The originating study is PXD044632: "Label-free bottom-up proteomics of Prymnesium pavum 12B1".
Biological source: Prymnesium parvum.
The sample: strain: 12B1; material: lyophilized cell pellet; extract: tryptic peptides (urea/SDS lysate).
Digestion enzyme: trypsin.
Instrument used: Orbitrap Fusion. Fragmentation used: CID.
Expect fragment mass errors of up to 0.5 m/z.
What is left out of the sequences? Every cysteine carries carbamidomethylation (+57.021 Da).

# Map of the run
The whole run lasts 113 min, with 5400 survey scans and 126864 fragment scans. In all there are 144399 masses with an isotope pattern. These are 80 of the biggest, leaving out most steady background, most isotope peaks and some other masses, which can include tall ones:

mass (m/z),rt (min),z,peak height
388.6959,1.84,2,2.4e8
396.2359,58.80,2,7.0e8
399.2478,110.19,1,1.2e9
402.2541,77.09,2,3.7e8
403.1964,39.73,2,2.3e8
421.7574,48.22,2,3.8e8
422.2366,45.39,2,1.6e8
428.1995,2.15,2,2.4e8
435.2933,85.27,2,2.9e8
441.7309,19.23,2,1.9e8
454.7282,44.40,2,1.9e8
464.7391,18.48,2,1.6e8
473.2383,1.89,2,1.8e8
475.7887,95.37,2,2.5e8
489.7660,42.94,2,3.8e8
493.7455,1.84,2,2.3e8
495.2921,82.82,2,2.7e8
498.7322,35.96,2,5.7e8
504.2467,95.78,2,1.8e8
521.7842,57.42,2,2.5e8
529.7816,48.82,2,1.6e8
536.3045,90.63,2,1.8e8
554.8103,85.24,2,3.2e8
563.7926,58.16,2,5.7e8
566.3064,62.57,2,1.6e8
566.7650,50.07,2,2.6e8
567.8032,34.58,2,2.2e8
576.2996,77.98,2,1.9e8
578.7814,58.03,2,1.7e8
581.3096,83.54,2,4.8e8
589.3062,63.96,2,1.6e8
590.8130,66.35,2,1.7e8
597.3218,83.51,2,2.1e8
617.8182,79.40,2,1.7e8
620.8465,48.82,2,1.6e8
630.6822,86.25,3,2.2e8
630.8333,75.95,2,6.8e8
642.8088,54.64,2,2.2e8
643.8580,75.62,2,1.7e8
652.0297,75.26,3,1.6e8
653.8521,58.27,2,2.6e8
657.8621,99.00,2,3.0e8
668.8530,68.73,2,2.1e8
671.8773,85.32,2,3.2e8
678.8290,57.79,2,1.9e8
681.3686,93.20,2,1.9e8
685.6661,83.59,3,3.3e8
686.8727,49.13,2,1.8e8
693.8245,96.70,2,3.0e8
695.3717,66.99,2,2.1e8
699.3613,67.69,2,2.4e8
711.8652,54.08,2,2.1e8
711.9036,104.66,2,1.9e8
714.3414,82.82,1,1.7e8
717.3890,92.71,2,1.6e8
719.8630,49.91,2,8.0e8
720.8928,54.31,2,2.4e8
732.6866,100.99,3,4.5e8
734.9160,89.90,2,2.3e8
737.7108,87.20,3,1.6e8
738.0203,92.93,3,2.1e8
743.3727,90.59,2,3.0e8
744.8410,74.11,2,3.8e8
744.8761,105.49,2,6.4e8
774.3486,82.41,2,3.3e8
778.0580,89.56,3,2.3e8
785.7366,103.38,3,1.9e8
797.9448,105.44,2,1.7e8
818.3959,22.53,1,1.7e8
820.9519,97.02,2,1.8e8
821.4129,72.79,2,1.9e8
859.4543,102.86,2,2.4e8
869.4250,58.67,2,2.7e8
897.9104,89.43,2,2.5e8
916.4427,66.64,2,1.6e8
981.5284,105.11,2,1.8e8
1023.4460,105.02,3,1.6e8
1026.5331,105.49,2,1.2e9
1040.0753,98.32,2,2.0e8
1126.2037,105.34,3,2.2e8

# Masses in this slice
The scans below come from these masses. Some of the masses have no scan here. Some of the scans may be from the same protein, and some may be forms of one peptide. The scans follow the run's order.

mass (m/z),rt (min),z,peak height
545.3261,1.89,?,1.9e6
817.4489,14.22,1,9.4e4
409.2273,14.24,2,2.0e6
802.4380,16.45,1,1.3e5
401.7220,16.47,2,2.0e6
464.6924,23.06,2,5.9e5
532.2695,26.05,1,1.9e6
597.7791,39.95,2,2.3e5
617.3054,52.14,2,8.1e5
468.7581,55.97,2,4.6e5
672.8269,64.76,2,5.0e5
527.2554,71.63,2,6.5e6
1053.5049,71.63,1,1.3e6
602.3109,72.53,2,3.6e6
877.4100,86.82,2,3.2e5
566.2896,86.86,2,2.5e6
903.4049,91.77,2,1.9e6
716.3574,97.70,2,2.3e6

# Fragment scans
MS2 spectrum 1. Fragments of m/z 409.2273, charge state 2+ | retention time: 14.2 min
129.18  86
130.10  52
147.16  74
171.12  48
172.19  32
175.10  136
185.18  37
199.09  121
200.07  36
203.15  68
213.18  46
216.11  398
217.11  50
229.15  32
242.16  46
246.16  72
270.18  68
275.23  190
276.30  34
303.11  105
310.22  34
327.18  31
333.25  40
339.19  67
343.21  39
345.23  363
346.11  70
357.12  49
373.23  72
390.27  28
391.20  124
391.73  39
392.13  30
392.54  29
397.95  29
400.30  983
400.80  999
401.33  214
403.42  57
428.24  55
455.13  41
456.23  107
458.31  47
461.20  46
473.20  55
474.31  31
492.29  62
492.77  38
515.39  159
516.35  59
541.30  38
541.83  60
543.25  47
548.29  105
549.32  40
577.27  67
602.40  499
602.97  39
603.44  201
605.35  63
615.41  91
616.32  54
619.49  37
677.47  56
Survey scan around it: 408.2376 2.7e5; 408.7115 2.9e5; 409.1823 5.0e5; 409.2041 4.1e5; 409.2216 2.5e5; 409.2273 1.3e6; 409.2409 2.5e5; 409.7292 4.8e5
Best match: TNSGIVAR [high, 99%]
Source protein: Eukaryotic translation initiation factor 3 subunit K (AB1Y20_002051, A0AB34J9A0)
Assignments: 175.10 [y_1 +R] | 246.16 [y_2 +A] | 345.23 [y_3 +V] | 458.31 [y_4 +I] | 515.39 [y_5 +G] | 602.40 [y_6 +S] | 216.11 [b_2 +TN] | 303.11 [b_3 +S] | 473.20 [b_5 +GI] | 229.15 [y_2-17] | 327.18 [y_3-18] | 199.09 [b_2-17] | 343.21 [b_4-17] | 456.23 [b_5-17] | 275.23 [a_3] | 400.30 [precursor-18(2+)] | 516.35 [y_5+i]

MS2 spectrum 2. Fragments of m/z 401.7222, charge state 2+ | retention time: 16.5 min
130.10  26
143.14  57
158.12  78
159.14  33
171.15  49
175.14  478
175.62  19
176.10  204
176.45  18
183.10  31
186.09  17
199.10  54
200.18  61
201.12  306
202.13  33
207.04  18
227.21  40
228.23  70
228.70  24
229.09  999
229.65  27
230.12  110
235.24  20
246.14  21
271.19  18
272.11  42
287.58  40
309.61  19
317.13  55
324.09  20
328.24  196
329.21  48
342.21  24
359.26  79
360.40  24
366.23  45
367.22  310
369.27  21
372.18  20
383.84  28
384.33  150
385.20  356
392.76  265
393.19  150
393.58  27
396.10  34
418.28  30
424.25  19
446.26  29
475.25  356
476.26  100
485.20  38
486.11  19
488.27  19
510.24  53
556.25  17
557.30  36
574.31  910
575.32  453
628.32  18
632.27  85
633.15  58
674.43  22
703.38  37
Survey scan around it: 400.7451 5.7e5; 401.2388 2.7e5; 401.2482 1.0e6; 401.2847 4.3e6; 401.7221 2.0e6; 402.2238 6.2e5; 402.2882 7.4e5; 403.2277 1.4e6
Best match: VEVGTAAR [high, 99%]
Source protein: DnaJ homologue subfamily C GRV2/DNAJC13 N-terminal domain-containing protein (AB1Y20_002168, A0AB34J864)
Assignments: 175.14 [y_1 +R] | 246.14 [y_2 +A] | 317.13 [y_3 +A] | 418.28 [y_4 +T] | 475.25 [y_5 +G] | 574.31 [y_6 +V] | 703.38 [y_7 +E] | 229.09 [b_2 +VE] | 328.24 [b_3 +V] | 385.20 [b_4 +G] | 628.32 [b_7 +TAA] | 158.12 [y_1-17] | 228.23 [y_2-18] | 367.22 [b_4-18] | 201.12 [a_2] | 392.76 [precursor-18(2+)] | 476.26 [y_5+i] | 575.32 [y_6+i]

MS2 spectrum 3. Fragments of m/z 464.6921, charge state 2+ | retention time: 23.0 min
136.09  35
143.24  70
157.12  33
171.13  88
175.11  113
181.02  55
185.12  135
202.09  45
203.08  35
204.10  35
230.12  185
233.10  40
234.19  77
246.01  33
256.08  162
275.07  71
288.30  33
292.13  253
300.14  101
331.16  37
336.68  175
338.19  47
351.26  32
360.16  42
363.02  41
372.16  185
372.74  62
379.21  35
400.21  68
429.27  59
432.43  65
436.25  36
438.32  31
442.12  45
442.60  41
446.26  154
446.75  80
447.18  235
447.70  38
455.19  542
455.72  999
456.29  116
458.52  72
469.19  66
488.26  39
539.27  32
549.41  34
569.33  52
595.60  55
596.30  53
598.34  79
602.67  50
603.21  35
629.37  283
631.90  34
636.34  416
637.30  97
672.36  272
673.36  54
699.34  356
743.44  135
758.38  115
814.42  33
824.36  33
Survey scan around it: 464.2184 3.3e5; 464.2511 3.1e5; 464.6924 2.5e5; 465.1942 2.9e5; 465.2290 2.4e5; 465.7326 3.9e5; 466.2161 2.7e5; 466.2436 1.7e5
Best match: NDTEMYR [high, 99%]
Source protein: isocitrate lyase (AB1Y20_013432, A0AB34IGD5)
Assignments: 175.11 [y_1 +R] | 338.19 [y_2 +Y] | 469.19 [y_3 +M] | 598.34 [y_4 +E] | 699.34 [y_5 +T] | 814.42 [y_6 +D] | 230.12 [b_2 +ND] | 331.16 [b_3 +T] | 157.12 [y_1-18] | 442.12 [b_4-18] | 202.09 [a_2] | 455.72 [precursor-18(2+)] | 136.09 [imm. Y]

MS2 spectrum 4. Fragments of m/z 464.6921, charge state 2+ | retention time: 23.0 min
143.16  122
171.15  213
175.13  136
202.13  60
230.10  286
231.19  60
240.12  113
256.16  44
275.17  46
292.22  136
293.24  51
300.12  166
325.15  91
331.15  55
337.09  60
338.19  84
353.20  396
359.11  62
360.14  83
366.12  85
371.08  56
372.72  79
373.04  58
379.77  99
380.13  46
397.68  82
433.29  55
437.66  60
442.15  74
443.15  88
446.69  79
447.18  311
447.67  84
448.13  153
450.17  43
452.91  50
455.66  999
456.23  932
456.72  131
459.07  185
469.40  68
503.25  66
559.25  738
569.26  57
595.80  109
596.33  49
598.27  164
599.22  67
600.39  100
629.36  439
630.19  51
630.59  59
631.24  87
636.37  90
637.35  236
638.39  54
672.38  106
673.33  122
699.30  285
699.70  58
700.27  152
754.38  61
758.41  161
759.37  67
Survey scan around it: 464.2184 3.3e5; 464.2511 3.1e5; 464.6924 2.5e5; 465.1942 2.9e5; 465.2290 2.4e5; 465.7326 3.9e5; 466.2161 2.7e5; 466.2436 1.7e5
Same precursor as scan 3 and at about the same time. Shared peaks include scan 3's b_2, b_3, y_1, y_2, y_3, y_4 and y_5.
Best match: NDTEMYR [fairly high, 95%]
Source protein: isocitrate lyase (AB1Y20_013432, A0AB34IGD5)
Assignments: 175.13 [y_1 +R] | 338.19 [y_2 +Y] | 469.40 [y_3 +M] | 598.27 [y_4 +E] | 699.30 [y_5 +T] | 230.10 [b_2 +ND] | 331.15 [b_3 +T] | 754.38 [b_6 +EMY] | 442.15 [b_4-18] | 443.15 [b_4-17] | 202.13 [a_2] | 455.66 [precursor-18(2+)] | 599.22 [y_4+i]

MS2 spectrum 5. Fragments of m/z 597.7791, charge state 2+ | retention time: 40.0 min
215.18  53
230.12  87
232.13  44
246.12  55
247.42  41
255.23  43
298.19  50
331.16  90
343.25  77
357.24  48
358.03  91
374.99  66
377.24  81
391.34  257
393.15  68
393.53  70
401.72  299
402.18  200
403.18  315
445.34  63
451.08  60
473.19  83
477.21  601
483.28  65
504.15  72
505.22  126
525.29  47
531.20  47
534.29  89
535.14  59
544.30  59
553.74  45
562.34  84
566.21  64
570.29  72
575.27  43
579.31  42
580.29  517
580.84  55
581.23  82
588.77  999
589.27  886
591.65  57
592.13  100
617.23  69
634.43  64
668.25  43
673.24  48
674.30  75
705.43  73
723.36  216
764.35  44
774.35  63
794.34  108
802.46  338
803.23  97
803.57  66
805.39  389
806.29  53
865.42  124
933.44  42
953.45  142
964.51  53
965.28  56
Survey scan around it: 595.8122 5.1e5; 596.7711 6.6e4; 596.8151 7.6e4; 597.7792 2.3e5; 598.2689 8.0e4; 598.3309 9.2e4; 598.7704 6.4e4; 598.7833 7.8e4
Best match: QTYPAEQMAR [high, 99%]
Source protein: isocitrate lyase (AB1Y20_013432, A0AB34IGD5)
Assignments: 246.12 [y_2 +AR] | 377.24 [y_3 +M] | 505.22 [y_4 +Q] | 634.43 [y_5 +E] | 705.43 [y_6 +A] | 802.46 [y_7 +P] | 401.72 [y_7(2+)] | 230.12 [b_2 +QT] | 393.15 [b_3 +Y] | 617.23 [y_5-17] | 473.19 [b_4-17] | 544.30 [b_5-17] | 673.24 [b_6-17] | 588.77 [precursor-18(2+)]

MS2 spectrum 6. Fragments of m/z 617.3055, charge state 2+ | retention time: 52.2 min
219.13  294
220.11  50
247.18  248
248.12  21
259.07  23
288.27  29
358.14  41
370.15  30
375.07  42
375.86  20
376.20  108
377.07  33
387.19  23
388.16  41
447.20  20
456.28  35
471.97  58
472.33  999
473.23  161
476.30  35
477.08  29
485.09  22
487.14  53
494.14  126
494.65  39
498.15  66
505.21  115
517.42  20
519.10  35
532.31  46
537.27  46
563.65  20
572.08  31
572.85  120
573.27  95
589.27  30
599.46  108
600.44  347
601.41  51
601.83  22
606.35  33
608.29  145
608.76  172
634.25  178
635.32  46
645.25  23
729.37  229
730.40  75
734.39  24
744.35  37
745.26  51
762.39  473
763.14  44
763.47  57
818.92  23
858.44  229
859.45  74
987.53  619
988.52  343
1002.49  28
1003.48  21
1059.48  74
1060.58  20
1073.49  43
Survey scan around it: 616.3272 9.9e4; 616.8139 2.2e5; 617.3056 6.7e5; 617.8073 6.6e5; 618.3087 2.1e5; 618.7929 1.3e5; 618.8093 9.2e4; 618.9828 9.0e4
Best match: FVEEEQPSLR [high, 99%]
Source protein: isocitrate lyase (AB1Y20_013432, A0AB34IGD5)
Assignments: 288.27 [y_2 +LR] | 472.33 [y_4 +PS] | 600.44 [y_5 +Q] | 729.37 [y_6 +E] | 858.44 [y_7 +E] | 987.53 [y_8 +E] | 494.14 [y_8(2+)] | 247.18 [b_2 +FV] | 376.20 [b_3 +E] | 505.21 [b_4 +E] | 634.25 [b_5 +E] | 762.39 [b_6 +Q] | 1059.48 [b_9 +PSL] | 487.14 [b_4-18] | 744.35 [b_6-18] | 745.26 [b_6-17] | 219.13 [a_2] | 734.39 [a_6] | 608.29 [precursor-18(2+)] | 377.07 [b_3+i] | 473.23 [y_4+i] | 601.41 [y_5+i] | 635.32 [b_5+i] | 730.40 [y_6+i] | 988.52 [y_8+i] | 1060.58 [b_9+i]

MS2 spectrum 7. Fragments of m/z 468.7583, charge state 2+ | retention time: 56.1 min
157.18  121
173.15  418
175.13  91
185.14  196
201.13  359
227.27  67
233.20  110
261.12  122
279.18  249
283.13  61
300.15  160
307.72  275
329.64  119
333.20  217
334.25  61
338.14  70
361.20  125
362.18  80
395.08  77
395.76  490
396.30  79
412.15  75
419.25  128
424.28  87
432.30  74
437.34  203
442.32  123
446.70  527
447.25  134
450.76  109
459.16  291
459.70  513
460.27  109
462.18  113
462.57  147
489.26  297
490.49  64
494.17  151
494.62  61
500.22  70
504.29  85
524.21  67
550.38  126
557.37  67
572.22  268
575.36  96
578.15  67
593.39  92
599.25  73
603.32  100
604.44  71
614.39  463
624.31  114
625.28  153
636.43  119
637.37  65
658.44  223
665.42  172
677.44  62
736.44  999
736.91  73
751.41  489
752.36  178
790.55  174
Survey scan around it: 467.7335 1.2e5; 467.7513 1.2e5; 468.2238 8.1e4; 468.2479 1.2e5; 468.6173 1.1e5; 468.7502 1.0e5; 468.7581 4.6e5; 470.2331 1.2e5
Best match: TVADIVYR [high, 99%]
Source protein: Uncharacterized protein (AB1Y20_018612, A0AB34JNR1)
Assignments: 175.13 [y_1 +R] | 338.14 [y_2 +Y] | 437.34 [y_3 +V] | 550.38 [y_4 +I] | 665.42 [y_5 +D] | 333.20 [y_5(2+)] | 736.44 [y_6 +A] | 201.13 [b_2 +TV] | 500.22 [b_5 +ADI] | 599.25 [b_6 +V] | 157.18 [y_1-18] | 419.25 [y_3-18] | 173.15 [a_2] | 459.70 [precursor-18(2+)]

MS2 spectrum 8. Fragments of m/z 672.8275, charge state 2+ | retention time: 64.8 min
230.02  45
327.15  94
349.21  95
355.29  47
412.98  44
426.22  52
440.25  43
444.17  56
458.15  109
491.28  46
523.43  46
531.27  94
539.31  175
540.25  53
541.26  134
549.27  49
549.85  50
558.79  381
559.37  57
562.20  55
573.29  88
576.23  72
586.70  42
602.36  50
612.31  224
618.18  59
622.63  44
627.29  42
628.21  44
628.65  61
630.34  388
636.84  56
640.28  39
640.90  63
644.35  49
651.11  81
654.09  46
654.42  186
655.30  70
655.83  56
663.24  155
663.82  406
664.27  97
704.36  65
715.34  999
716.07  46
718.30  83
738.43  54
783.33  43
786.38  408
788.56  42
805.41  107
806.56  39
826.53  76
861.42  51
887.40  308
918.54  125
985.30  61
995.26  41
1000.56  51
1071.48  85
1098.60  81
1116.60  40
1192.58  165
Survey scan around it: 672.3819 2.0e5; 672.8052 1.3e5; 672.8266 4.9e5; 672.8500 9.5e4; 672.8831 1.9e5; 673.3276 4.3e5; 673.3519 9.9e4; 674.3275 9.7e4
Best match: WSALTAPSPSDGR [high, 99%]
Source protein: SOUL heme-binding protein (AB1Y20_010728, A0AB34IQI0)
Assignments: 531.27 [y_5] | 618.18 [y_6 +S] | 715.34 [y_7 +P] | 786.38 [y_8 +A] | 887.40 [y_9 +T] | 444.17 [y_9(2+)] | 1000.56 [y_10 +L] | 1071.48 [y_11 +A] | 458.15 [b_4] | 559.37 [b_5 +T] | 630.34 [b_6 +A] | 349.21 [y_7-18(2+)] | 327.15 [b_3-18] | 440.25 [b_4-18] | 541.26 [b_5-18] | 612.31 [b_6-18] | 602.36 [a_6] | 663.82 [precursor-18(2+)]

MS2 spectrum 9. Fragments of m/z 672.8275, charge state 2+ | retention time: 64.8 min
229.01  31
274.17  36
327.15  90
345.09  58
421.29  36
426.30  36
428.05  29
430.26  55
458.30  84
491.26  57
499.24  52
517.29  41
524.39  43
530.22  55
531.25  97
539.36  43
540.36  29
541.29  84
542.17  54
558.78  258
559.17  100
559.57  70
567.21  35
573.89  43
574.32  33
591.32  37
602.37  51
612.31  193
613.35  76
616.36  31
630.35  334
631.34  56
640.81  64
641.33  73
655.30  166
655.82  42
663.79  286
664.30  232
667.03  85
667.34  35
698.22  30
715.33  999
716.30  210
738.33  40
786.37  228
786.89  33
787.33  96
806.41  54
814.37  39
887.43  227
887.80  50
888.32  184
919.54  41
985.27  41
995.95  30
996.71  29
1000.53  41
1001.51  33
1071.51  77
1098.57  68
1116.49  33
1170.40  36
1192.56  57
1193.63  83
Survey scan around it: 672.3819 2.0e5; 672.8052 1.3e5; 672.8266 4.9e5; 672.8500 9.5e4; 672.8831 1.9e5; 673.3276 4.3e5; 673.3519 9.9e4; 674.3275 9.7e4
The same precursor as scan 8 and at about the same time. The peaks in common include that scan's b_5, b_6, y_5, y_7, y_8, y_9, y_10 and y_11.
Best match: WSALTAPSPSDGR [high, 99%]
Source protein: SOUL heme-binding protein (AB1Y20_010728, A0AB34IQI0)
Assignments: 531.25 [y_5] | 715.33 [y_7 +PS] | 786.37 [y_8 +A] | 887.43 [y_9 +T] | 1000.53 [y_10 +L] | 1071.51 [y_11 +A] | 274.17 [b_2 +WS] | 345.09 [b_3 +A] | 458.30 [b_4 +L] | 559.17 [b_5 +T] | 630.35 [b_6 +A] | 814.37 [b_8 +PS] | 1170.40 [b_12] | 698.22 [y_7-17] | 327.15 [b_3-18] | 541.29 [b_5-18] | 612.31 [b_6-18] | 430.26 [a_4] | 602.37 [a_6] | 663.79 [precursor-18(2+)] | 613.35 [b_6-18+i] | 631.34 [b_6+i] | 716.30 [y_7+i] | 1001.51 [y_10+i]

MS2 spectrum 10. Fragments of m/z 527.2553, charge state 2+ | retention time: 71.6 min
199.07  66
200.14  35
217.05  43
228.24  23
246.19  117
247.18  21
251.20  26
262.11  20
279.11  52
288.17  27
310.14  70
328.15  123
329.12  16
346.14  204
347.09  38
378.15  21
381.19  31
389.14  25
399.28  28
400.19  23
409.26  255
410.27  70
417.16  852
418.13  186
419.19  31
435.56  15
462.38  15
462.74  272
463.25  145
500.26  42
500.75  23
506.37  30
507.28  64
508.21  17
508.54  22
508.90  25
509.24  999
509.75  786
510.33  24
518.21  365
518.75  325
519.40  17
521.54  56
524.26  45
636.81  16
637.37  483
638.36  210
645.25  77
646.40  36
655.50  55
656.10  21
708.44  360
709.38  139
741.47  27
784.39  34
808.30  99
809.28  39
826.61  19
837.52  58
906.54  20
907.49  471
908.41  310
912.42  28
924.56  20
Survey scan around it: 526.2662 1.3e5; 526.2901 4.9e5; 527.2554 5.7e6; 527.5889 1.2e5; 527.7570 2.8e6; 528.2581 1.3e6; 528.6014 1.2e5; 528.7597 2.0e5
Best match: [Acetyl]-SSEAIDYVK [high, 99%]
Source protein: Protein transport protein Sec61 subunit gamma (AB1Y20_003916, A0AB34J8E1)
Assignments: 246.19 [y_2 +VK] | 409.26 [y_3 +Y] | 524.26 [y_4 +D] | 637.37 [y_5 +I] | 708.44 [y_6 +A] | 837.52 [y_7 +E] | 462.74 [y_8(2+) +S] | 217.05 [b_2 +[Acetyl]-SS] | 346.14 [b_3 +E] | 417.16 [b_4 +A] | 645.25 [b_6 +ID] | 808.30 [b_7 +Y] | 907.49 [b_8 +V] | 228.24 [y_2-18] | 506.37 [y_4-18] | 507.28 [y_4-17] | 199.07 [b_2-18] | 328.15 [b_3-18] | 389.14 [a_4] | 518.21 [precursor-18(2+)] | 410.27 [y_3+i] | 418.13 [b_4+i] | 508.21 [y_4-17+i] | 638.36 [y_5+i] | 646.40 [b_6+i] | 709.38 [y_6+i] | 809.28 [b_7+i] | 908.41 [b_8+i]

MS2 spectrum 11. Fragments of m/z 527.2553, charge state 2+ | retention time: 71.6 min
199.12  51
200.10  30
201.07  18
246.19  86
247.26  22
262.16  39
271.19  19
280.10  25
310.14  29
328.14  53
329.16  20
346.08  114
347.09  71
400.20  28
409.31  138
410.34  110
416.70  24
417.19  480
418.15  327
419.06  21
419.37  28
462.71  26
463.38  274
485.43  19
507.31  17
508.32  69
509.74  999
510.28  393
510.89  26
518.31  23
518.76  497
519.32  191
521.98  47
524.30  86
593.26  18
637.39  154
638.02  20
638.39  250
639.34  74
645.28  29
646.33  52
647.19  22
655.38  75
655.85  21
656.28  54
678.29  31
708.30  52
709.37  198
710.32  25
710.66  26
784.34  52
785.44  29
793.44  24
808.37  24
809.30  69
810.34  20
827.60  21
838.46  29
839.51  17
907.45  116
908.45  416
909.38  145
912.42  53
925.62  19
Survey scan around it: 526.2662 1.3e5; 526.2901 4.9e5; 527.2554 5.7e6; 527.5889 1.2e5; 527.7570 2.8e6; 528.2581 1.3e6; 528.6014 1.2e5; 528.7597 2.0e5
The same precursor as scan 10 and at about the same time. The peaks in common include that scan's b_4, b_6, b_7, b_8, y_2, y_3, y_4 and y_5.
Best match: [Acetyl]-SSEAIDYVK [high, 99%]
Source protein: Protein transport protein Sec61 subunit gamma (AB1Y20_003916, A0AB34J8E1)
Assignments: 246.19 [y_2 +VK] | 409.31 [y_3 +Y] | 524.30 [y_4 +D] | 637.39 [y_5 +I] | 346.08 [b_3 +[Acetyl]-SSE] | 417.19 [b_4 +A] | 645.28 [b_6 +ID] | 808.37 [b_7 +Y] | 907.45 [b_8 +V] | 199.12 [b_2-18] | 328.14 [b_3-18] | 518.31 [precursor-18(2+)]

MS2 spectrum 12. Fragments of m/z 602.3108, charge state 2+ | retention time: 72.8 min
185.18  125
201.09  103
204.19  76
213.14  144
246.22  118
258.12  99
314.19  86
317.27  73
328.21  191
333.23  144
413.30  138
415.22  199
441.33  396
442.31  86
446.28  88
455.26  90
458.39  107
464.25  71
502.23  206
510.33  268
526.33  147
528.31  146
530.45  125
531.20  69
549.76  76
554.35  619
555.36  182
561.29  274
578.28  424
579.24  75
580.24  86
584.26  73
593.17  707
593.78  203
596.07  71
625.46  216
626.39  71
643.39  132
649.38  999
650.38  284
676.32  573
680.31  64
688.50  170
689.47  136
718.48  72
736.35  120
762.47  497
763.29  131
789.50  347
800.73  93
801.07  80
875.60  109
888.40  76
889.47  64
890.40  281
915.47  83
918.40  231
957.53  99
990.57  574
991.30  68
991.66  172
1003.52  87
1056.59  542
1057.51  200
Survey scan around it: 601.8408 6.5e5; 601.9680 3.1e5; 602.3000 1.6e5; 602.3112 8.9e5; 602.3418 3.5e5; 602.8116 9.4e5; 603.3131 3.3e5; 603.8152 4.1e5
Best match: SLLTIDPSDSR [high, 99%]
Source protein: DnaJ homologue subfamily C GRV2/DNAJC13 N-terminal domain-containing protein (AB1Y20_002168, A0AB34J864)
Assignments: 464.25 [y_4] | 561.29 [y_5 +P] | 676.32 [y_6 +D] | 789.50 [y_7 +I] | 890.40 [y_8 +T] | 1003.52 [y_9 +L] | 502.23 [y_9(2+)] | 201.09 [b_2 +SL] | 314.19 [b_3 +L] | 415.22 [b_4 +T] | 528.31 [b_5 +I] | 643.39 [b_6 +D] | 549.76 [y_10-18(2+)] | 510.33 [b_5-18] | 625.46 [b_6-18] | 593.17 [precursor-18(2+)]

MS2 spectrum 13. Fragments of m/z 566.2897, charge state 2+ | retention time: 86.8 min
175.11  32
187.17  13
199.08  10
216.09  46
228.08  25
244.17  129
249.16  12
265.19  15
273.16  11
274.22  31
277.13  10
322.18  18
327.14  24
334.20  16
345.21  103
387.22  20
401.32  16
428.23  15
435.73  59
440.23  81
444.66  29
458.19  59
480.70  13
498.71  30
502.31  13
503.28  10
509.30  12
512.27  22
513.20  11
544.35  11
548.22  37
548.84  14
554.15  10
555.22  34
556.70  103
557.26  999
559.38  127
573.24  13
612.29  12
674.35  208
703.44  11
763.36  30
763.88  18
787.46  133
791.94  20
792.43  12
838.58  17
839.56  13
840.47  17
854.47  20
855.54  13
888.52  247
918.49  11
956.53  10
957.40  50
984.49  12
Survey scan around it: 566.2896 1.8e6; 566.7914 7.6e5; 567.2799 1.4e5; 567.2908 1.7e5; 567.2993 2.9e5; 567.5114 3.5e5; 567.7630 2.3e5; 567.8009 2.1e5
Best match: GWTIDGDLVR [high, 99%]
Source protein: Eukaryotic translation initiation factor 3 subunit K (AB1Y20_002051, A0AB34J9A0)
Assignments: 175.11 [y_1 +R] | 274.22 [y_2 +V] | 559.38 [y_5 +GDL] | 674.35 [y_6 +D] | 787.46 [y_7 +I] | 888.52 [y_8 +T] | 244.17 [b_2 +GW] | 345.21 [b_3 +T] | 458.19 [b_4 +I] | 957.40 [b_9] | 435.73 [y_8-18(2+)] | 327.14 [b_3-18] | 440.23 [b_4-18] | 555.22 [b_5-18] | 216.09 [a_2] | 557.26 [precursor-18(2+)]

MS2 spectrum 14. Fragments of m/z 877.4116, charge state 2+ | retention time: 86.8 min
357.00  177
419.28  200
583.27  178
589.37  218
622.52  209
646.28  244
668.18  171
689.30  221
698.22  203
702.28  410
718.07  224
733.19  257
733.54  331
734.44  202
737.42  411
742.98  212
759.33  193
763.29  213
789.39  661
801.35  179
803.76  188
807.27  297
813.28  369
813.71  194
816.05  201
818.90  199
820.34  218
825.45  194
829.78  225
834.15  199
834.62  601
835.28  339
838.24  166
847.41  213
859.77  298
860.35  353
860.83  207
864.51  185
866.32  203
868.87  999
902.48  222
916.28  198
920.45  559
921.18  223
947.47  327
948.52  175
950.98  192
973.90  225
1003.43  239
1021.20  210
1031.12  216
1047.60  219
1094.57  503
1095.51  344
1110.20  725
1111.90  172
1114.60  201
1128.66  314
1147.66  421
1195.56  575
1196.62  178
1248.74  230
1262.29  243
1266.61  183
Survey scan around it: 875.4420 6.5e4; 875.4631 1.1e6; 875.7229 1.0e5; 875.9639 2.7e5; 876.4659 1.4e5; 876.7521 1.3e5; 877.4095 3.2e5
Best match: TDAEAATFLTSNIDER [high, 99%]
Source protein: isocitrate lyase (AB1Y20_013432, A0AB34IGD5)
Assignments: 419.28 [y_3 +DER] | 646.28 [y_5 +NI] | 733.19 [y_6 +S] | 947.47 [y_8 +LT] | 1094.57 [y_9 +F] | 1195.56 [y_10 +T] | 1266.61 [y_11 +A] | 807.27 [b_8] | 920.45 [b_9 +L] | 902.48 [b_9-18] | 1003.43 [b_10-18] | 868.87 [precursor-18(2+)] | 948.52 [y_8+i] | 1095.51 [y_9+i] | 1196.62 [y_10+i]

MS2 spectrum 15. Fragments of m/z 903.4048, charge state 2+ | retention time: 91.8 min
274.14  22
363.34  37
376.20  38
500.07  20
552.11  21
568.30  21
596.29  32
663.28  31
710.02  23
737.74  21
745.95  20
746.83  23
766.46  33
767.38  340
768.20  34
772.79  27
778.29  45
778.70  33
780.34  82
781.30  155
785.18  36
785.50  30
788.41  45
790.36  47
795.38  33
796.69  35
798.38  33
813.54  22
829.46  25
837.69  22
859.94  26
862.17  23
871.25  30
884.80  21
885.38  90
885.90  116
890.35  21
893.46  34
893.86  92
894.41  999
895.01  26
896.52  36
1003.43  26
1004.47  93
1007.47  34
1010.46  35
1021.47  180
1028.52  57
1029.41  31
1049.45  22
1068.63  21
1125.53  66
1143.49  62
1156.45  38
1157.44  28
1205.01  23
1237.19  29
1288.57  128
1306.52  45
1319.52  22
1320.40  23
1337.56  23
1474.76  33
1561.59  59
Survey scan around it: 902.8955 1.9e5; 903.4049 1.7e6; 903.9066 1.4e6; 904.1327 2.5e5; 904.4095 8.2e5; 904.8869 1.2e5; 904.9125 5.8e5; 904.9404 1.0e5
Best match: unknown

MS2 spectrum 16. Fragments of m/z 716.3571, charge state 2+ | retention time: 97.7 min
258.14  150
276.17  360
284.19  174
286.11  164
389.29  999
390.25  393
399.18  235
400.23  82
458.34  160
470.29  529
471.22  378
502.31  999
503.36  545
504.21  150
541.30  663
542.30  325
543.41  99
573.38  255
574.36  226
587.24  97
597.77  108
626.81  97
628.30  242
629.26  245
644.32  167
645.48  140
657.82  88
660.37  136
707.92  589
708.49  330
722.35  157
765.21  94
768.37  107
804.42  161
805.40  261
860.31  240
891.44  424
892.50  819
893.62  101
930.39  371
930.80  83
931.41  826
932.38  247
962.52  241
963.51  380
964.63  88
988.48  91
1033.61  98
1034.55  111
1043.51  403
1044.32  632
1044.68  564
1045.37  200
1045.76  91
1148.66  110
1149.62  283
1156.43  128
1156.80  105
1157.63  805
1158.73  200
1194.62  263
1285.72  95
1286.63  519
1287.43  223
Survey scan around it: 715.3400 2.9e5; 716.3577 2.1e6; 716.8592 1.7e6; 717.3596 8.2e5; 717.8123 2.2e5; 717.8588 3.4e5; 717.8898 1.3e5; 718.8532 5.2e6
Best match: [Acetyl]-AGLDAASCAALLEK [high, 99%]
Source protein: Eukaryotic translation initiation factor 3 subunit K (AB1Y20_002051, A0AB34J9A0)
Assignments: 276.17 [y_2 +EK] | 389.29 [y_3 +L] | 502.31 [y_4 +L] | 573.38 [y_5 +A] | 644.32 [y_6 +A] | 804.42 [y_7 +C] | 891.44 [y_8 +S] | 962.52 [y_9 +A] | 1033.61 [y_10 +A] | 1148.66 [y_11 +D] | 284.19 [b_3 +[Acetyl]-AGL] | 399.18 [b_4 +D] | 470.29 [b_5 +A] | 541.30 [b_6 +A] | 628.30 [b_7 +S] | 930.39 [b_10 +CAA] | 1043.51 [b_11 +L] | 1285.72 [b_13 +LE] | 258.14 [y_2-18] | 400.23 [b_4+i]

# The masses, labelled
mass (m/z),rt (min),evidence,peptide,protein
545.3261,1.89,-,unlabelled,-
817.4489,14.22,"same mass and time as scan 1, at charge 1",TNSGIVAR,Eukaryotic translation initiation factor 3 subunit K (A0AB34J9A0)
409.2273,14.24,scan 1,TNSGIVAR,Eukaryotic translation initiation factor 3 subunit K (A0AB34J9A0)
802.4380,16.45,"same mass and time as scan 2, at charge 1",VEVGTAAR,DnaJ homologue subfamily C GRV2/DNAJC13 N-terminal domain-containing protein (A0AB34J864)
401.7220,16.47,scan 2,VEVGTAAR,DnaJ homologue subfamily C GRV2/DNAJC13 N-terminal domain-containing protein (A0AB34J864)
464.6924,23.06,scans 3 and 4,NDTEMYR,isocitrate lyase (A0AB34IGD5)
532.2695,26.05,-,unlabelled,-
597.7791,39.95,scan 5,QTYPAEQMAR,isocitrate lyase (A0AB34IGD5)
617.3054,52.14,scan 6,FVEEEQPSLR,isocitrate lyase (A0AB34IGD5)
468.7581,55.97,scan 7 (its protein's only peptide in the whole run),TVADIVYR,Uncharacterized protein (A0AB34JNR1) (rests on one peptide)
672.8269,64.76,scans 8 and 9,WSALTAPSPSDGR,SOUL heme-binding protein (A0AB34IQI0)
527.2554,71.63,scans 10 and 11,[Acetyl]-SSEAIDYVK,Protein transport protein Sec61 subunit gamma (A0AB34J8E1)
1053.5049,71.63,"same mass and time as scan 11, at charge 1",[Acetyl]-SSEAIDYVK,Protein transport protein Sec61 subunit gamma (A0AB34J8E1)
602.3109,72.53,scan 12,SLLTIDPSDSR,DnaJ homologue subfamily C GRV2/DNAJC13 N-terminal domain-containing protein (A0AB34J864)
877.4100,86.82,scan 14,TDAEAATFLTSNIDER,isocitrate lyase (A0AB34IGD5)
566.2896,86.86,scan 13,GWTIDGDLVR,Eukaryotic translation initiation factor 3 subunit K (A0AB34J9A0)
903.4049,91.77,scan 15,unlabelled,-
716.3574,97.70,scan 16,[Acetyl]-AGLDAASCAALLEK,Eukaryotic translation initiation factor 3 subunit K (A0AB34J9A0)

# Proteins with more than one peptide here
- Scans 1, 13 and 16: 3 peptides of Eukaryotic translation initiation factor 3 subunit K (AB1Y20_002051, A0AB34J9A0). These scans cover residues 2-15, 58-65 and 175-184 of its 218 residues.
- Scans 2 and 12: 2 peptides of DnaJ homologue subfamily C GRV2/DNAJC13 N-terminal domain-containing protein (AB1Y20_002168, A0AB34J864). These scans cover residues 98-108 and 148-155 of its 176 residues.
- Scans 3, 4, 5, 6 and 14: 4 peptides of isocitrate lyase (AB1Y20_013432, A0AB34IGD5). These scans cover residues 133-142, 326-341, 432-441 and 658-664 of its 673 residues.